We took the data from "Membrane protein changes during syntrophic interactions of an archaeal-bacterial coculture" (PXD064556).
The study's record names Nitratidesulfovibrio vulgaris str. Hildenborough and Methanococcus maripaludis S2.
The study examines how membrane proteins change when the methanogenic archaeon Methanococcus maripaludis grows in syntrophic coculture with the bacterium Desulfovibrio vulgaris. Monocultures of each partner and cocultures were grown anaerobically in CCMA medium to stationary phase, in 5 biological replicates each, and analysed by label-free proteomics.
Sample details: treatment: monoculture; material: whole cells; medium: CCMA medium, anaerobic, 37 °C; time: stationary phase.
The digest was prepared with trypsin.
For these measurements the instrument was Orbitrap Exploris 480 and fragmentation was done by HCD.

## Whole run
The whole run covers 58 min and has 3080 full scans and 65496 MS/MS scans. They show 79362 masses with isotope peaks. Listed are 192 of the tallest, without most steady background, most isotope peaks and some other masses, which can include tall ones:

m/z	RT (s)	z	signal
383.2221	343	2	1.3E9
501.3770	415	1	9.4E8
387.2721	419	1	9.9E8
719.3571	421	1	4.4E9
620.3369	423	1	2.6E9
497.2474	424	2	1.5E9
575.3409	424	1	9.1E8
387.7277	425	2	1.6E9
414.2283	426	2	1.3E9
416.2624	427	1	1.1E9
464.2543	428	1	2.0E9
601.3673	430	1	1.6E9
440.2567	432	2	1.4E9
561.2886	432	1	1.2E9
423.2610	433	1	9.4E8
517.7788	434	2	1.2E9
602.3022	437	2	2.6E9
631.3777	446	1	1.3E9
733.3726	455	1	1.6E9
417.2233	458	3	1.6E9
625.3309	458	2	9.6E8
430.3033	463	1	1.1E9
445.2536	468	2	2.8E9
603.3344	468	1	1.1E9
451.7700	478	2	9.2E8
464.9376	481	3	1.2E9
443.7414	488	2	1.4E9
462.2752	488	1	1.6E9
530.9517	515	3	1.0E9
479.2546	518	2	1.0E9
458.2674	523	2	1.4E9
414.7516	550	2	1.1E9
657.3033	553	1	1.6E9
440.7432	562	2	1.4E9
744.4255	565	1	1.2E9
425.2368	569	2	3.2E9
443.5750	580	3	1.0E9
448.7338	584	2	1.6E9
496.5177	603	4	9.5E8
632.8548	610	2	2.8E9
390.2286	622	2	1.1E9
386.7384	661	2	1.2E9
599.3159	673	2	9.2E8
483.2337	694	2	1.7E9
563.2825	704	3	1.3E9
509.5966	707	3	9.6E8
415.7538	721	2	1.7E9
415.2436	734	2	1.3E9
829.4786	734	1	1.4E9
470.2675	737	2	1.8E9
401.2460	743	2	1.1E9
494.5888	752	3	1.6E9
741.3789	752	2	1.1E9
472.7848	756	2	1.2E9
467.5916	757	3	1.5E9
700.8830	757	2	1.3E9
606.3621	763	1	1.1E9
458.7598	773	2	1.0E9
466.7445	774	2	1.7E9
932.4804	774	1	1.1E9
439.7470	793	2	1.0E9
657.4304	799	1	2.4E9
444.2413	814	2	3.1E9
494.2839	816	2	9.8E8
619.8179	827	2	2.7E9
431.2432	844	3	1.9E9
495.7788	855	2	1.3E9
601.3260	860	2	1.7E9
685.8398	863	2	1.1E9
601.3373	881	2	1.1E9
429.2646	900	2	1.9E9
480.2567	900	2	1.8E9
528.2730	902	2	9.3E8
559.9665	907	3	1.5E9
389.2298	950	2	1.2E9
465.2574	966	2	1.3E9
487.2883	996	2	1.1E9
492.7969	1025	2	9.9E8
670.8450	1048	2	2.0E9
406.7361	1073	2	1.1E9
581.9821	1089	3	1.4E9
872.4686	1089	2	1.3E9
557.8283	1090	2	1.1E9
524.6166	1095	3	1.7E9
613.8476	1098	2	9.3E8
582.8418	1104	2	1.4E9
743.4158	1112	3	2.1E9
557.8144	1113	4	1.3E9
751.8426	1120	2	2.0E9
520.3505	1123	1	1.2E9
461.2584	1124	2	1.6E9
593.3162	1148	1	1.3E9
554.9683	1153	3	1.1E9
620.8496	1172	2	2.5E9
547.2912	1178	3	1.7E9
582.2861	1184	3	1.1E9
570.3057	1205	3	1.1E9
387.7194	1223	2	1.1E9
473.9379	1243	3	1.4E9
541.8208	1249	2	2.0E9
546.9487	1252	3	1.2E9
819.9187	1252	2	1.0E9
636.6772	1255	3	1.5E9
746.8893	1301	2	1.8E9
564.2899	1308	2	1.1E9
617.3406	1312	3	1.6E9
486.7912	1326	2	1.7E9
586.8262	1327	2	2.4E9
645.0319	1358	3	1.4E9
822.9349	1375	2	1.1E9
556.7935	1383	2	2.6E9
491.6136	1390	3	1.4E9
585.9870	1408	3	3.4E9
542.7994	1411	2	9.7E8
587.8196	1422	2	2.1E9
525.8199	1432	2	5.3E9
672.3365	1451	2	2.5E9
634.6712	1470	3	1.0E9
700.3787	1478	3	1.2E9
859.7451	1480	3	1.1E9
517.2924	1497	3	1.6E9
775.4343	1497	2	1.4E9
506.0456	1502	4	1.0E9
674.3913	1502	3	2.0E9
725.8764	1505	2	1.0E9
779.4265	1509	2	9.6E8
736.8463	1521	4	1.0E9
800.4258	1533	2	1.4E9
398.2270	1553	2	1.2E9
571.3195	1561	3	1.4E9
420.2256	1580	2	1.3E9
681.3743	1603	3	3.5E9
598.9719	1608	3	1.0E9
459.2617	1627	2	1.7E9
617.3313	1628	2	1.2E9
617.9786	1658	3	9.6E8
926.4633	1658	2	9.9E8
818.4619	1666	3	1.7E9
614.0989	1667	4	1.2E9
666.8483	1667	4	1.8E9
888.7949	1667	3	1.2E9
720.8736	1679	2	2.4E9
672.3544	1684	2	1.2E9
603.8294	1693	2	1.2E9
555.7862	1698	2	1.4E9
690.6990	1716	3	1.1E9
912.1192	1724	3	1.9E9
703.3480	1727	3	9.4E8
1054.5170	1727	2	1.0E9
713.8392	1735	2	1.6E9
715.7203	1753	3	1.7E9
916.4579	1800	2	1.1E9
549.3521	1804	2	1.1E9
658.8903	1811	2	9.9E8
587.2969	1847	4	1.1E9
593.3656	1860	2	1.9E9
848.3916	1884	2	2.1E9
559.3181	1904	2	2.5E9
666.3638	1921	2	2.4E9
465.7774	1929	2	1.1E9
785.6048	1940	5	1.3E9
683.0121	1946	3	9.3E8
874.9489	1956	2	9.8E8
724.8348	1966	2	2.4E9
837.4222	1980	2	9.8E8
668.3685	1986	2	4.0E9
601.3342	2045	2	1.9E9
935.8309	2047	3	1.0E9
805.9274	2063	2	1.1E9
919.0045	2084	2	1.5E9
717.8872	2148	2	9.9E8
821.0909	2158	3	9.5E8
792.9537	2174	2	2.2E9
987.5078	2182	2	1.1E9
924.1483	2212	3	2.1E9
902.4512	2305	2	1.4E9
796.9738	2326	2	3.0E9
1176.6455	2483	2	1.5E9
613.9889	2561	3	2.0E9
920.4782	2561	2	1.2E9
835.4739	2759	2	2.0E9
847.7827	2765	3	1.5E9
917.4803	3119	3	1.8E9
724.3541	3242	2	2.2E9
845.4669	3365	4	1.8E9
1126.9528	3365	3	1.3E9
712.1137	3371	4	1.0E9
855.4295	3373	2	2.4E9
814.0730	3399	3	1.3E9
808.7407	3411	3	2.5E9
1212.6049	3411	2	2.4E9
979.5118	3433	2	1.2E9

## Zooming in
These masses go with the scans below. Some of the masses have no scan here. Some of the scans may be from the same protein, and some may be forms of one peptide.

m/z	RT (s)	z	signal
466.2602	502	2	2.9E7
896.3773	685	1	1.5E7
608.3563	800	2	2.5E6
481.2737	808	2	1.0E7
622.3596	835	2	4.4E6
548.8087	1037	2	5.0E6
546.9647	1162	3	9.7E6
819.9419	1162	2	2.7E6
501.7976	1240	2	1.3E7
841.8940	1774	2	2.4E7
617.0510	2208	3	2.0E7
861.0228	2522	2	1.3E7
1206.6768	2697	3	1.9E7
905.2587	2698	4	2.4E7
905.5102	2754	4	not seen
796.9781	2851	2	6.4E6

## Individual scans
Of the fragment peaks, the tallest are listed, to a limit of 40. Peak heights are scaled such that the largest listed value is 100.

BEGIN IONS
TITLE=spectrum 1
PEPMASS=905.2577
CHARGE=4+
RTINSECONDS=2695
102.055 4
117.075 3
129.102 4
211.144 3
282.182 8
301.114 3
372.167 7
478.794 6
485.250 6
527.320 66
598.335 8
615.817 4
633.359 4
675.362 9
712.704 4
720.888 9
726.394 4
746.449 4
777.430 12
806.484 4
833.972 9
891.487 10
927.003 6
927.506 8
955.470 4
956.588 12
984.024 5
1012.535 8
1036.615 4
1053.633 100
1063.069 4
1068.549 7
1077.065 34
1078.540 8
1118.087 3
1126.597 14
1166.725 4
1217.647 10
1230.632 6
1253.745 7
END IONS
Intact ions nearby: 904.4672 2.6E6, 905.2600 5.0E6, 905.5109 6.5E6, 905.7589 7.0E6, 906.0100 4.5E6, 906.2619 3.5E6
Putative IDs:
  YAHLIQNDKFPIILDANGEVLSLPPIINGTLTK | 99%
From: Phenylalanine--tRNA ligase beta subunit (pheT, Q6LXU2)
Peak assignments: 1053.633 is y10+, 527.320 is y10++, 1077.065 is b19++, 1126.597 is b20++, 956.588 is y9+, 777.430 is b13++, 1217.647 is b22-H2O++, 891.487 is b15++, 720.888 is b12++, 675.362 is b18+++, 833.972 is b14++, 927.506 is b16++ 13C, 1012.535 is b18++, 598.335 is b5+, 1068.549 is b19-NH3++, 1253.745 is y12+, 372.167 is b3+, 485.250 is b4+, 927.003 is b16++, 478.794 is y9++, 1230.632 is b10+, 984.024 is b17++, 615.817 is b10++, 1036.615 is y10-NH3+, 955.470 is b8+, 633.359 is y6+, 746.449 is y7+, 102.055 is imm(E), 1166.725 is y11+, 726.394 is b6+, 129.102 is y1-H2O+, 1118.087 is b20-NH3++, 301.114 is internal DAN, 211.144 is internal PI

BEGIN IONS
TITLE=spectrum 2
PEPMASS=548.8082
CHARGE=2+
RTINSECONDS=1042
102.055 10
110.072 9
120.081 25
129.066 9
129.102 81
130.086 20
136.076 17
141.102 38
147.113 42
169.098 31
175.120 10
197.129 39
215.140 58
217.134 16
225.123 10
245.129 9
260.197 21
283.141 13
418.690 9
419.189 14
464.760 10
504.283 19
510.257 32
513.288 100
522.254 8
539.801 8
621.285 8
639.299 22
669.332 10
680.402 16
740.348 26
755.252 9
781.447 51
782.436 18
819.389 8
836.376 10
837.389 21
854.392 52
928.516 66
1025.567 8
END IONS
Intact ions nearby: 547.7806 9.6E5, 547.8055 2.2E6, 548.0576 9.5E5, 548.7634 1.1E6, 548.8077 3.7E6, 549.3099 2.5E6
Putative IDs:
  APFTYKEIK | 99%
From: Phenylalanine--tRNA ligase beta subunit (pheT, Q6LXU2)
Peak assignments: 513.288 is y8++, 129.102 is y1-H2O+, 928.516 is y7+, 781.447 is y6+, 147.113 is y1+, 141.102 is a2+, 169.098 is b2+, 120.081 is imm(F), 260.197 is y2+, 130.086 is y1-NH3+, 504.283 is y8-H2O++, 136.076 is imm(Y), 217.134 is internal PF-CO, 680.402 is y5+, 464.760 is y7++, 102.055 is imm(E), 245.129 is internal PF, 539.801 is parent-H2O++, 522.254 is internal TYKE, 1025.567 is y8+
Another precursor seems to contribute: EINTESFEK (2+, m/z 548.76): 510.257 is y4+, 639.299 is y5+, 740.348 is y6+, 854.392 is y7+

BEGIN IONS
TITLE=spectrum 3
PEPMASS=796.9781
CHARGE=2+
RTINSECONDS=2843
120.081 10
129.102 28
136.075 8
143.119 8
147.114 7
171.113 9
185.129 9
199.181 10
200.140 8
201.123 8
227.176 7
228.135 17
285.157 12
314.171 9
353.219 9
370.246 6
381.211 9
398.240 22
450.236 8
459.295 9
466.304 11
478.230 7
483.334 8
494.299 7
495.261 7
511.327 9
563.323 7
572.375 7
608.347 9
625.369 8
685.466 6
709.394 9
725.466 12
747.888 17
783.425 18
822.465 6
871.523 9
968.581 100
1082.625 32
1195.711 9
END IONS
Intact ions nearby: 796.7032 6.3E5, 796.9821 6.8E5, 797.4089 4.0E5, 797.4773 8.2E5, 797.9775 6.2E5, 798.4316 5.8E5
Putative IDs:
  LGLNLNPGEIIQALK | 50%
  LGLNLNPGEIIQAIK | 50%
I/L variants: identical fragment masses.
From: Phenylalanine--tRNA ligase beta subunit (pheT, Q6LXU2)
Peak assignments (first sequence): 968.581 is y9+, 1082.625 is y10+, 129.102 is y1-H2O+, 398.240 is b4+, 228.135 is internal LN, 285.157 is internal GLN, 199.181 is internal II-CO, 511.327 is b5+, 608.347 is b6-NH3+, 871.523 is y8+, 459.295 is y4+, 171.113 is b2+, 381.211 is b4-NH3+, 1195.711 is y11+, 185.129 is internal AL, 143.119 is a2+, 625.369 is b6+, 200.140 is internal LN-CO, 483.334 is a5+, 147.114 is y1+, 572.375 is y5+, 494.299 is b5-NH3+, 227.176 is internal II, 685.466 is y6+, 370.246 is a4+

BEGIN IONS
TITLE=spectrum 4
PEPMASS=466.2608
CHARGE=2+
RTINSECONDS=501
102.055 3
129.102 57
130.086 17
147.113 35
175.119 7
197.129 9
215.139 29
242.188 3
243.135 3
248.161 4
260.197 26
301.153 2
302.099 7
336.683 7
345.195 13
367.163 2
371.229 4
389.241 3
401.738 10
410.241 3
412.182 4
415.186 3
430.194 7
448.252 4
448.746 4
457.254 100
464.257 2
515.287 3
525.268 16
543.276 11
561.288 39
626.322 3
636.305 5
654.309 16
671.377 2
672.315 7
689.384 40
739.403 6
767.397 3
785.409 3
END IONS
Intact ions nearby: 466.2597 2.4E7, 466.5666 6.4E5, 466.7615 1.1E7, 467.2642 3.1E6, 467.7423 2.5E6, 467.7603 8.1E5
Putative IDs:
  EIKGDEIK | 99%
From: Phenylalanine--tRNA ligase beta subunit (pheT, Q6LXU2)
Peak assignments: 457.254 is parent-H2O++, 129.102 is y1-H2O+, 689.384 is y6+, 561.288 is y5+, 147.113 is y1+, 215.139 is a2+, 260.197 is y2+, 130.086 is y1-NH3+, 654.309 is b6-H2O+, 525.268 is b5-H2O+, 345.195 is y6++, 543.276 is b5+, 401.738 is y7++, 336.683 is y6-NH3++, 430.194 is internal KGDE, 302.099 is internal GDE, 672.315 is b6+, 371.229 is b3+, 389.241 is y3+, 515.287 is a5+, 102.055 is a1+, 767.397 is b7-H2O+, 243.135 is b2+, 410.241 is b4-H2O+, 415.186 is internal GDEI, 785.409 is b7+, 242.188 is y2-H2O+, 671.377 is y6-H2O+, 301.153 is internal KGD

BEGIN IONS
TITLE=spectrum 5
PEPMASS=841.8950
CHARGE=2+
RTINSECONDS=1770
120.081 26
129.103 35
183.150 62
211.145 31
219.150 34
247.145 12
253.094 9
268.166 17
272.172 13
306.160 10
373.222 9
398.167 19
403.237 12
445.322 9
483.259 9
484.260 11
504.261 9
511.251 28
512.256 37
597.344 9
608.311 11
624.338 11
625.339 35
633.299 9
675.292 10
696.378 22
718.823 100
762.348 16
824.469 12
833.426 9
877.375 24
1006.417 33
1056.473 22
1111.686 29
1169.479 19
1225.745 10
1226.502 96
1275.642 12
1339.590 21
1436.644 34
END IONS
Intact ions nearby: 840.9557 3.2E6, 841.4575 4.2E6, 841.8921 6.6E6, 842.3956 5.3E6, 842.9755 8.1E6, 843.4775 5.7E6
Putative IDs:
  FVPLGYEDEEMTPR | 99%
From: Phenylalanine--tRNA ligase beta subunit (pheT, Q6LXU2)
Peak assignments: 718.823 is y12++, 1226.502 is y10+, 183.150 is internal PL-CO, 1436.644 is y12+, 219.150 is a2+, 1006.417 is y8+, 211.145 is internal PL, 120.081 is imm(F), 877.375 is y7+, 1339.590 is y11+, 1169.479 is y9+, 268.166 is internal PLG, 762.348 is y6+, 272.172 is y2+, 247.145 is b2+, 633.299 is y5+, 373.222 is y3+, 504.261 is y4+

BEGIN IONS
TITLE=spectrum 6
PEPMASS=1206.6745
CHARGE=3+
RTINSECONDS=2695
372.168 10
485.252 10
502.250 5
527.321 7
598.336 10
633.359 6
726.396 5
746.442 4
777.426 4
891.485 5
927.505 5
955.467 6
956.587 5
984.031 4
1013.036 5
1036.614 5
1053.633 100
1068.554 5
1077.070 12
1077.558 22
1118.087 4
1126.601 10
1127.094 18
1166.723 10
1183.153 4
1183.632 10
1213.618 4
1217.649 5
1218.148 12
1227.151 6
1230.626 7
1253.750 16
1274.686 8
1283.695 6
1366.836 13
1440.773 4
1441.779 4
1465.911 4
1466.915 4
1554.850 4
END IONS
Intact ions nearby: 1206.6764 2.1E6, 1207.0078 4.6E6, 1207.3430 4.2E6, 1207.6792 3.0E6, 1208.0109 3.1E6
The same neutral mass as scan 1, at another charge and at about the same time. The peaks in common include that scan's b20++, y6+, y7+, y9+, y10+, y10++, y11+ and y12+.
Putative IDs:
  YAHLIQNDKFPIILDANGEVLSLPPIINGTLTK | 99%
From: Phenylalanine--tRNA ligase beta subunit (pheT, Q6LXU2)
Peak assignments: 1053.633 is y10+, 1127.094 is b20++ 13C, 1253.750 is y12+, 1366.836 is y13+, 1077.070 is b19++, 1218.148 is b22-NH3++, 598.336 is b5+, 485.252 is b4+, 1166.723 is y11+, 1126.601 is b20++, 372.168 is b3+, 1274.686 is b23-NH3++, 527.321 is y10++, 1230.626 is b10+, 633.359 is y6+, 955.467 is b8+, 891.485 is b15++, 726.396 is b6+, 1068.554 is b19-NH3++, 1036.614 is y10-NH3+, 1217.649 is b22-H2O++, 956.587 is y9+, 1466.915 is y14+ 13C, 1465.911 is y14+, 1118.087 is b20-NH3++, 1441.779 is b12+ 13C, 746.442 is y7+, 777.426 is b13++, 1183.153 is b21++, 1213.618 is b10-NH3+, 984.031 is b17++, 1440.773 is b12+

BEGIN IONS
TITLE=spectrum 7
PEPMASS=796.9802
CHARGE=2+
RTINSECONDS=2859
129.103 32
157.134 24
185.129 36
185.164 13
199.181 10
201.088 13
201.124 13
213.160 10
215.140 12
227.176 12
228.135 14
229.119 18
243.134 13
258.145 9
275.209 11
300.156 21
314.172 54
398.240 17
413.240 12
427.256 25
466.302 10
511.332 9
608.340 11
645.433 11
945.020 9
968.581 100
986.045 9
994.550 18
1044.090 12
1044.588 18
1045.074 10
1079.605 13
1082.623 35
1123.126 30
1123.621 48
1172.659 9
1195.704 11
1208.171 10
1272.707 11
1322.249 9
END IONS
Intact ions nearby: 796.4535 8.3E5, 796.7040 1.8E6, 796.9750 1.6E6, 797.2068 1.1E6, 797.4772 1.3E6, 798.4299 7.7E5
Putative IDs:
  LGLNLNPGEIIQALK | 30%
  LGLNLNPGEIIQAIK | 30%
  anything else | 40%
I/L variants: identical fragment masses.
From: Phenylalanine--tRNA ligase beta subunit (pheT, Q6LXU2), if the peptide is right
Peak assignments (first sequence): 968.581 is y9+, 1082.623 is y10+, 129.103 is y1-H2O+, 427.256 is y8-H2O++, 300.156 is internal GEI, 398.240 is b4+, 413.240 is internal GEII, 608.340 is b6-NH3+, 1195.704 is y11+, 511.332 is b5+

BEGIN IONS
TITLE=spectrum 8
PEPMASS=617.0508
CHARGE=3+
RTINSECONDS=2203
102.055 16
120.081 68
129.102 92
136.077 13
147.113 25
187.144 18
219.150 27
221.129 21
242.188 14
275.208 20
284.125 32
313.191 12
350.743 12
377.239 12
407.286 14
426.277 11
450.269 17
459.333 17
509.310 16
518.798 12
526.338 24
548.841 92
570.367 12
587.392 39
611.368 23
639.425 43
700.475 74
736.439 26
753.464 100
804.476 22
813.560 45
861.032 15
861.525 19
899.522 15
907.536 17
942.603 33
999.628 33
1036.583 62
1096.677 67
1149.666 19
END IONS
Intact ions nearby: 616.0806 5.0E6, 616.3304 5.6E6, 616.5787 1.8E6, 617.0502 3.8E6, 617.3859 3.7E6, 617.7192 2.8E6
Putative IDs:
  KLGLNLNPGEIIQALKK | 50%
  KLGLNLNPGEIIQAIKK | 50%
I/L variants: identical fragment masses.
From: Phenylalanine--tRNA ligase beta subunit (pheT, Q6LXU2)
Peak assignments (first sequence): 753.464 is b7+, 548.841 is y10++, 129.102 is y1-H2O+, 700.475 is y6+, 1096.677 is y10+, 1036.583 is b10+, 813.560 is y7+, 639.425 is b6+, 587.392 is y5+, 942.603 is y8+, 999.628 is y9+, 284.125 is internal PGE, 736.439 is b7-NH3+, 147.113 is y1+, 526.338 is b5+, 611.368 is parent-NH3+++, 804.476 is y15++, 275.208 is y2+, 1149.666 is b11+, 907.536 is b9+, 459.333 is y4+, 509.310 is b5-NH3+, 102.055 is imm(E), 861.032 is y16++, 407.286 is y7++, 242.188 is b2+, 350.743 is y6++, 570.367 is y5-NH3+, 313.191 is internal IQA, 377.239 is b7++, 518.798 is b10++, 426.277 is internal IIQA

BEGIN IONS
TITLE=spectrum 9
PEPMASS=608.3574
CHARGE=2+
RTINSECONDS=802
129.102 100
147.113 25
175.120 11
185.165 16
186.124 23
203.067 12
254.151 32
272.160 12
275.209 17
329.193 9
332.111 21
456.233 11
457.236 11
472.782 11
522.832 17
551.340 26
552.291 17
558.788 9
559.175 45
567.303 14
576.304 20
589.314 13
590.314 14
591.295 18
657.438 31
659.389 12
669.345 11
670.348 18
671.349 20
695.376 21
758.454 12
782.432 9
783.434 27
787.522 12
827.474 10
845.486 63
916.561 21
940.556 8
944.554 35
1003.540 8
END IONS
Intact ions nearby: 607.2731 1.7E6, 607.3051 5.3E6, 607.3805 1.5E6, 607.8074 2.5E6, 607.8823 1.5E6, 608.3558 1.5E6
Putative IDs:
  GTIVSVNVNGKK | 99%
From: Phenylalanine--tRNA ligase beta subunit (pheT, Q6LXU2)
Peak assignments: 129.102 is y1-H2O+, 845.486 is y8+, 944.554 is y9+, 254.151 is b3-H2O+, 147.113 is y1+, 275.209 is y2+, 272.160 is b3+, 758.454 is y7+, 659.389 is y6+, 472.782 is y9++, 827.474 is y8-H2O+
Another precursor seems to contribute: SDEVLNVSGHR (2+, m/z 606.80): 175.120 is y1+, 203.067 is b2+, 332.111 is b3+, 456.233 is y4+, 669.345 is y6+, 782.432 is y7+

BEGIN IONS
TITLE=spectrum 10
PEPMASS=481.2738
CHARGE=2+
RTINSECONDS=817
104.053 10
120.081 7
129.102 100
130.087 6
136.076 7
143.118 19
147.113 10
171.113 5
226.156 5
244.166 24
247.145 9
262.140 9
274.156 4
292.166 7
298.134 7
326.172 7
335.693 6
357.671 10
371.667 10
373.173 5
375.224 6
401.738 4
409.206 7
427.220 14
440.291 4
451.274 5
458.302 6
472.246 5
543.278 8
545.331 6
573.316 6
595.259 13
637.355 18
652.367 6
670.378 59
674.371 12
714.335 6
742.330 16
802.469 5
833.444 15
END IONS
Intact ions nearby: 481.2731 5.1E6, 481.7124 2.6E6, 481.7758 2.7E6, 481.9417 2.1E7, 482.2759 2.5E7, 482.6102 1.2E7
Putative IDs:
  KYPDLTPK | 99%
From: Phenylalanine--tRNA ligase beta subunit (pheT, Q6LXU2)
Peak assignments: 129.102 is y1-H2O+, 670.378 is y6+, 244.166 is y2+, 833.444 is y7+, 427.220 is internal PDLT, 147.113 is y1+, 136.076 is imm(Y), 326.172 is internal PDL, 292.166 is b2+, 458.302 is y4+, 652.367 is y6-H2O+, 130.087 is y1-NH3+, 335.693 is y6++, 226.156 is y2-H2O+, 274.156 is b2-H2O+, 440.291 is y4-H2O+
Another precursor seems to contribute: AVKEDVKEAVLDK (3+, m/z 481.94): 171.113 is b2+, 262.140 is y2+, 375.224 is y3+, 543.278 is b5+, 545.331 is y5+, 674.371 is y6+, 802.469 is y7+

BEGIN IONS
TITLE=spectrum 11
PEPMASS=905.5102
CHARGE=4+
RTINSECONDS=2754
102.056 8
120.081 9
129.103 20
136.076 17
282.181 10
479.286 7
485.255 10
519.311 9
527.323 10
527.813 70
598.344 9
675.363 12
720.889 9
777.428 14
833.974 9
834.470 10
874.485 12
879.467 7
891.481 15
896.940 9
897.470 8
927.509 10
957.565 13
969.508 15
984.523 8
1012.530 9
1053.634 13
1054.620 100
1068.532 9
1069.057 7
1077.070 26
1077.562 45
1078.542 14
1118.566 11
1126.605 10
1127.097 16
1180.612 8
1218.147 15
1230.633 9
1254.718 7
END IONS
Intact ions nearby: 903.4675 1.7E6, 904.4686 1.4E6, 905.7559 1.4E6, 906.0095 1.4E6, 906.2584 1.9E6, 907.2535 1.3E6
Compared with scan 1, the neutral mass is about 1.01 Da heavier. The peaks in common include scan 1's b12++, b13++, b14++, b15++, b18++, b18+++, b19++ and b20++. Moved by the same mass, divided by the ion's charge: scan 1's y9++ to 479.286, y10+ to 1054.620, y10++ to 527.813.
Putative IDs:
  YAHLIQNDKFPIILDANGEVLSLPPIIN[Deamidated]GTLTK | 85%
  anything else | 15%
From: Phenylalanine--tRNA ligase beta subunit (pheT, Q6LXU2)
Peak assignments: 1054.620 is y10+, 527.813 is y10++, 1077.070 is b19++, 129.103 is y1-H2O+, 136.076 is imm(Y), 1127.097 is b20++ 13C, 891.481 is b15++, 1218.147 is b22-NH3++, 777.428 is b13++, 957.565 is y9+, 675.363 is b18+++, 485.255 is b4+, 834.470 is b14++ 13C, 1126.605 is b20++, 598.344 is b5+, 1068.532 is b19-NH3++, 1230.633 is b10+, 1012.530 is b18++, 120.081 is imm(F), 720.889 is b12++, 833.974 is b14++, 519.311 is y5+, 102.056 is imm(E), 479.286 is y9++, 1254.718 is y12+

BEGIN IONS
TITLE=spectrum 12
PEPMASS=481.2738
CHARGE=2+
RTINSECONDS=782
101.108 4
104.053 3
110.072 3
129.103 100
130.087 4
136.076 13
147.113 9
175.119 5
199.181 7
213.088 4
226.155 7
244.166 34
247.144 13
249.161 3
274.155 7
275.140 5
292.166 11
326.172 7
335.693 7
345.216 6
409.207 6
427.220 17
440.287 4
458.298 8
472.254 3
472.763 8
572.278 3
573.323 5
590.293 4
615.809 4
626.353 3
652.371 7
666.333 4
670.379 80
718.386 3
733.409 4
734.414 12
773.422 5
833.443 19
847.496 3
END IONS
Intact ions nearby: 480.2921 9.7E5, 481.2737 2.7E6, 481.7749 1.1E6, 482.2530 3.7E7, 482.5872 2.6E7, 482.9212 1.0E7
The same precursor as scan 10. Recurring here: scan 10's b2+, y1+, y2+, y4+, y6+, y6++ and y7+.
Putative IDs:
  KYPDLTPK | 99%
From: Phenylalanine--tRNA ligase beta subunit (pheT, Q6LXU2)
Peak assignments: 129.103 is y1-H2O+, 670.379 is y6+, 244.166 is y2+, 833.443 is y7+, 427.220 is internal PDLT, 136.076 is imm(Y), 292.166 is b2+, 147.113 is y1+, 472.763 is parent-NH3++, 458.298 is y4+, 335.693 is y6++, 326.172 is internal PDL, 274.155 is b2-H2O+, 226.155 is y2-H2O+, 652.371 is y6-H2O+, 345.216 is y3+, 275.140 is b2-NH3+, 573.323 is y5+, 101.108 is a1+, 130.087 is y1-NH3+, 440.287 is y4-H2O+, 213.088 is internal PD

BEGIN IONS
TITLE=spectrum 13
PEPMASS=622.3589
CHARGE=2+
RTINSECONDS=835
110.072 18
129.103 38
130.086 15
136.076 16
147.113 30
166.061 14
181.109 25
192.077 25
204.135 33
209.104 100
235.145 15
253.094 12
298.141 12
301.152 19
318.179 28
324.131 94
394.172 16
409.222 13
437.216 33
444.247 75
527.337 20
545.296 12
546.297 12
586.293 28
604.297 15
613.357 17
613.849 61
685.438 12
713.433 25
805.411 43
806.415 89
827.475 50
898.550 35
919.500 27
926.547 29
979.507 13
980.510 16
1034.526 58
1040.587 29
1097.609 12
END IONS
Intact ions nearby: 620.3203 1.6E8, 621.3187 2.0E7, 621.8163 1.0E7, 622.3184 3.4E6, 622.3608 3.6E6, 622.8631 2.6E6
Putative IDs:
  RGTIVSVNVNGK | 99%
From: Phenylalanine--tRNA ligase beta subunit (pheT, Q6LXU2)
Peak assignments: 613.849 is parent-NH3++, 827.475 is b8+, 129.103 is y1-H2O+, 898.550 is a9+, 204.135 is y2+, 147.113 is y1+, 926.547 is b9+, 1040.587 is b10+, 318.179 is y3+, 713.433 is b7+, 301.152 is y3-NH3+, 613.357 is parent-H2O++, 130.086 is y1-NH3+, 1097.609 is b11+, 685.438 is a7+
Another precursor seems to contribute: AHDLPYTPAEK (2+, m/z 621.31): 209.104 is b2+, 324.131 is b3+, 437.216 is b4+, 444.247 is y4+, 545.296 is y5+, 805.411 is y7+

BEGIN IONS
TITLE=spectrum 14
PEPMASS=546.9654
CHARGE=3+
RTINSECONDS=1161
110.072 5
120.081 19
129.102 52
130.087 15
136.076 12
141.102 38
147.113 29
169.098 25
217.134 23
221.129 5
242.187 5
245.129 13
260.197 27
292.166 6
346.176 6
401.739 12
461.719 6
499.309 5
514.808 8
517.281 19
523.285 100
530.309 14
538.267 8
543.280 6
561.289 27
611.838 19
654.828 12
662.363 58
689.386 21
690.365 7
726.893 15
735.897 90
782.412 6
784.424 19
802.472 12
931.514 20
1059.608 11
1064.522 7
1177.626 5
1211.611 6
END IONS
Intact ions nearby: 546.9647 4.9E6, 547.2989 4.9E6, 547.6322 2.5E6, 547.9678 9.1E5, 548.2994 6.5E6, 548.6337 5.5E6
Against scan 2, the neutral mass is about 542.27 Da heavier. Recurring here: that scan's b2+, y1+ and y2+. Shifted by that mass, divided by the ion's charge: that scan's y7++ to 735.897 (y12++ here), y8++ to 784.424 (y13++ here).
Putative IDs:
  APFTYKEIKGDEIK | 99%
From: Phenylalanine--tRNA ligase beta subunit (pheT, Q6LXU2)
Peak assignments: 523.285 is y13+++, 735.897 is y12++, 662.363 is y11++, 129.102 is y1-H2O+, 141.102 is a2+, 147.113 is y1+, 561.289 is y5+, 260.197 is y2+, 169.098 is b2+, 217.134 is internal PF-CO, 689.386 is y6+, 931.514 is y8+, 784.424 is y13++, 611.838 is y10++, 120.081 is imm(F), 726.893 is y12-H2O++, 130.087 is y1-NH3+, 530.309 is y9++, 245.129 is internal PF, 802.472 is y7+, 401.739 is y7++, 136.076 is imm(Y), 1059.608 is y9+, 690.365 is b6-H2O+, 543.280 is y5-H2O+, 292.166 is internal YK, 346.176 is b6-NH3++, 242.187 is y2-H2O+

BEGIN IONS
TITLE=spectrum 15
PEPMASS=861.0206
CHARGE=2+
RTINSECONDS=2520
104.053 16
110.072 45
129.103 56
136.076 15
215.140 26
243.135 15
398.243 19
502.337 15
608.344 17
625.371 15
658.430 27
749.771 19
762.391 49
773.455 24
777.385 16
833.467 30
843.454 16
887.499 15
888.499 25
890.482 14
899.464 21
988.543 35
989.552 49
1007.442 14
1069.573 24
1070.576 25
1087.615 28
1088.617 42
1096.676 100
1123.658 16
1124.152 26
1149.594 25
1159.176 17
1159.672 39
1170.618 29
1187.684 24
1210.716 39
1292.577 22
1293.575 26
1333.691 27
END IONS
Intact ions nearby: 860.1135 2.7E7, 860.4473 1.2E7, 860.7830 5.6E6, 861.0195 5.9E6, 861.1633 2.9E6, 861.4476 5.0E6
Putative IDs:
  LGLNLNPGEIIQALKK | 30%
  LGLNLNPGEIIQAIKK | 30%
  anything else | 40%
I/L variants: identical fragment masses.
From: Phenylalanine--tRNA ligase beta subunit (pheT, Q6LXU2), if the peptide is right
Peak assignments (first sequence): 1096.676 is y10+, 129.103 is y1-H2O+, 1210.716 is y11+, 398.243 is b4+, 608.344 is b6-NH3+, 625.371 is b6+, 890.482 is b9-H2O+

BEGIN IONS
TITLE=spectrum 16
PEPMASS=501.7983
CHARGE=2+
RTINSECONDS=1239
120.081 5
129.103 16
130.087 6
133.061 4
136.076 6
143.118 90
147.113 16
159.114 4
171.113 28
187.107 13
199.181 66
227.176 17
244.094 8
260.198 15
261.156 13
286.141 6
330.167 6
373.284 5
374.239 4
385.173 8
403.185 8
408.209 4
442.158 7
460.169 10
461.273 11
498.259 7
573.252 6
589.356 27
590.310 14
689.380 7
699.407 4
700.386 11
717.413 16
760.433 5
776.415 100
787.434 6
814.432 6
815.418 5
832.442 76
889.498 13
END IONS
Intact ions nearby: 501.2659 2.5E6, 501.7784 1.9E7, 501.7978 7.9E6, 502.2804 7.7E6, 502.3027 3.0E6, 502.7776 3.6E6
Putative IDs:
  IISVESINK | 99%
From: Phenylalanine--tRNA ligase beta subunit (pheT, Q6LXU2)
Peak assignments: 776.415 is y7+, 199.181 is a2+, 227.176 is b2+, 147.113 is y1+, 129.103 is y1-H2O+, 590.310 is y5+, 889.498 is y8+, 261.156 is y2+, 461.273 is y4+, 403.185 is internal SVES, 689.380 is y6+, 130.087 is y1-NH3+, 330.167 is internal ESI, 374.239 is y3+
Another precursor seems to contribute: GLDQSEILK (2+, m/z 501.78): 171.113 is b2+, 260.198 is y2+, 286.141 is b3+, 589.356 is y5+, 717.413 is y6+, 832.442 is y7+

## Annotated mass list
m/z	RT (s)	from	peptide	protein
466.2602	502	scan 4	EIKGDEIK	pheT
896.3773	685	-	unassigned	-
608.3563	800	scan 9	GTIVSVNVNGKK	pheT
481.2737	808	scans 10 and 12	KYPDLTPK	pheT
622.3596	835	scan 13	RGTIVSVNVNGK	pheT
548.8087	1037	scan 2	APFTYKEIK	pheT
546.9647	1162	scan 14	APFTYKEIKGDEIK	pheT
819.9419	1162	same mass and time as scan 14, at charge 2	APFTYKEIKGDEIK	pheT
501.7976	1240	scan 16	IISVESINK	pheT
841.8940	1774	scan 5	FVPLGYEDEEMTPR	pheT
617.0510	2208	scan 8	KLGLNLNPGEIIQALKK (I or L uncertain)	pheT
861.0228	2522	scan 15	LGLNLNPGEIIQALKK (only a guess)	pheT, if the peptide is right
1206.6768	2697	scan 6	YAHLIQNDKFPIILDANGEVLSLPPIINGTLTK	pheT
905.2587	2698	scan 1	YAHLIQNDKFPIILDANGEVLSLPPIINGTLTK	pheT
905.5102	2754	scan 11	YAHLIQNDKFPIILDANGEVLSLPPIIN[Deamidated]GTLTK	pheT
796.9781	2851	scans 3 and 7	LGLNLNPGEIIQALK (I or L uncertain)	pheT

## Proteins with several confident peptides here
- Scans 1, 2, 3, 4, 5, 6, 8, 9, 10, 11, 12, 13, 14 and 16: 11 peptides of Phenylalanine--tRNA ligase beta subunit (pheT, Q6LXU2). These scans cover residues 154-181, 193-225, 260-279 and 282-307 of its 554 residues. Scans 7 and 15 may belong here too.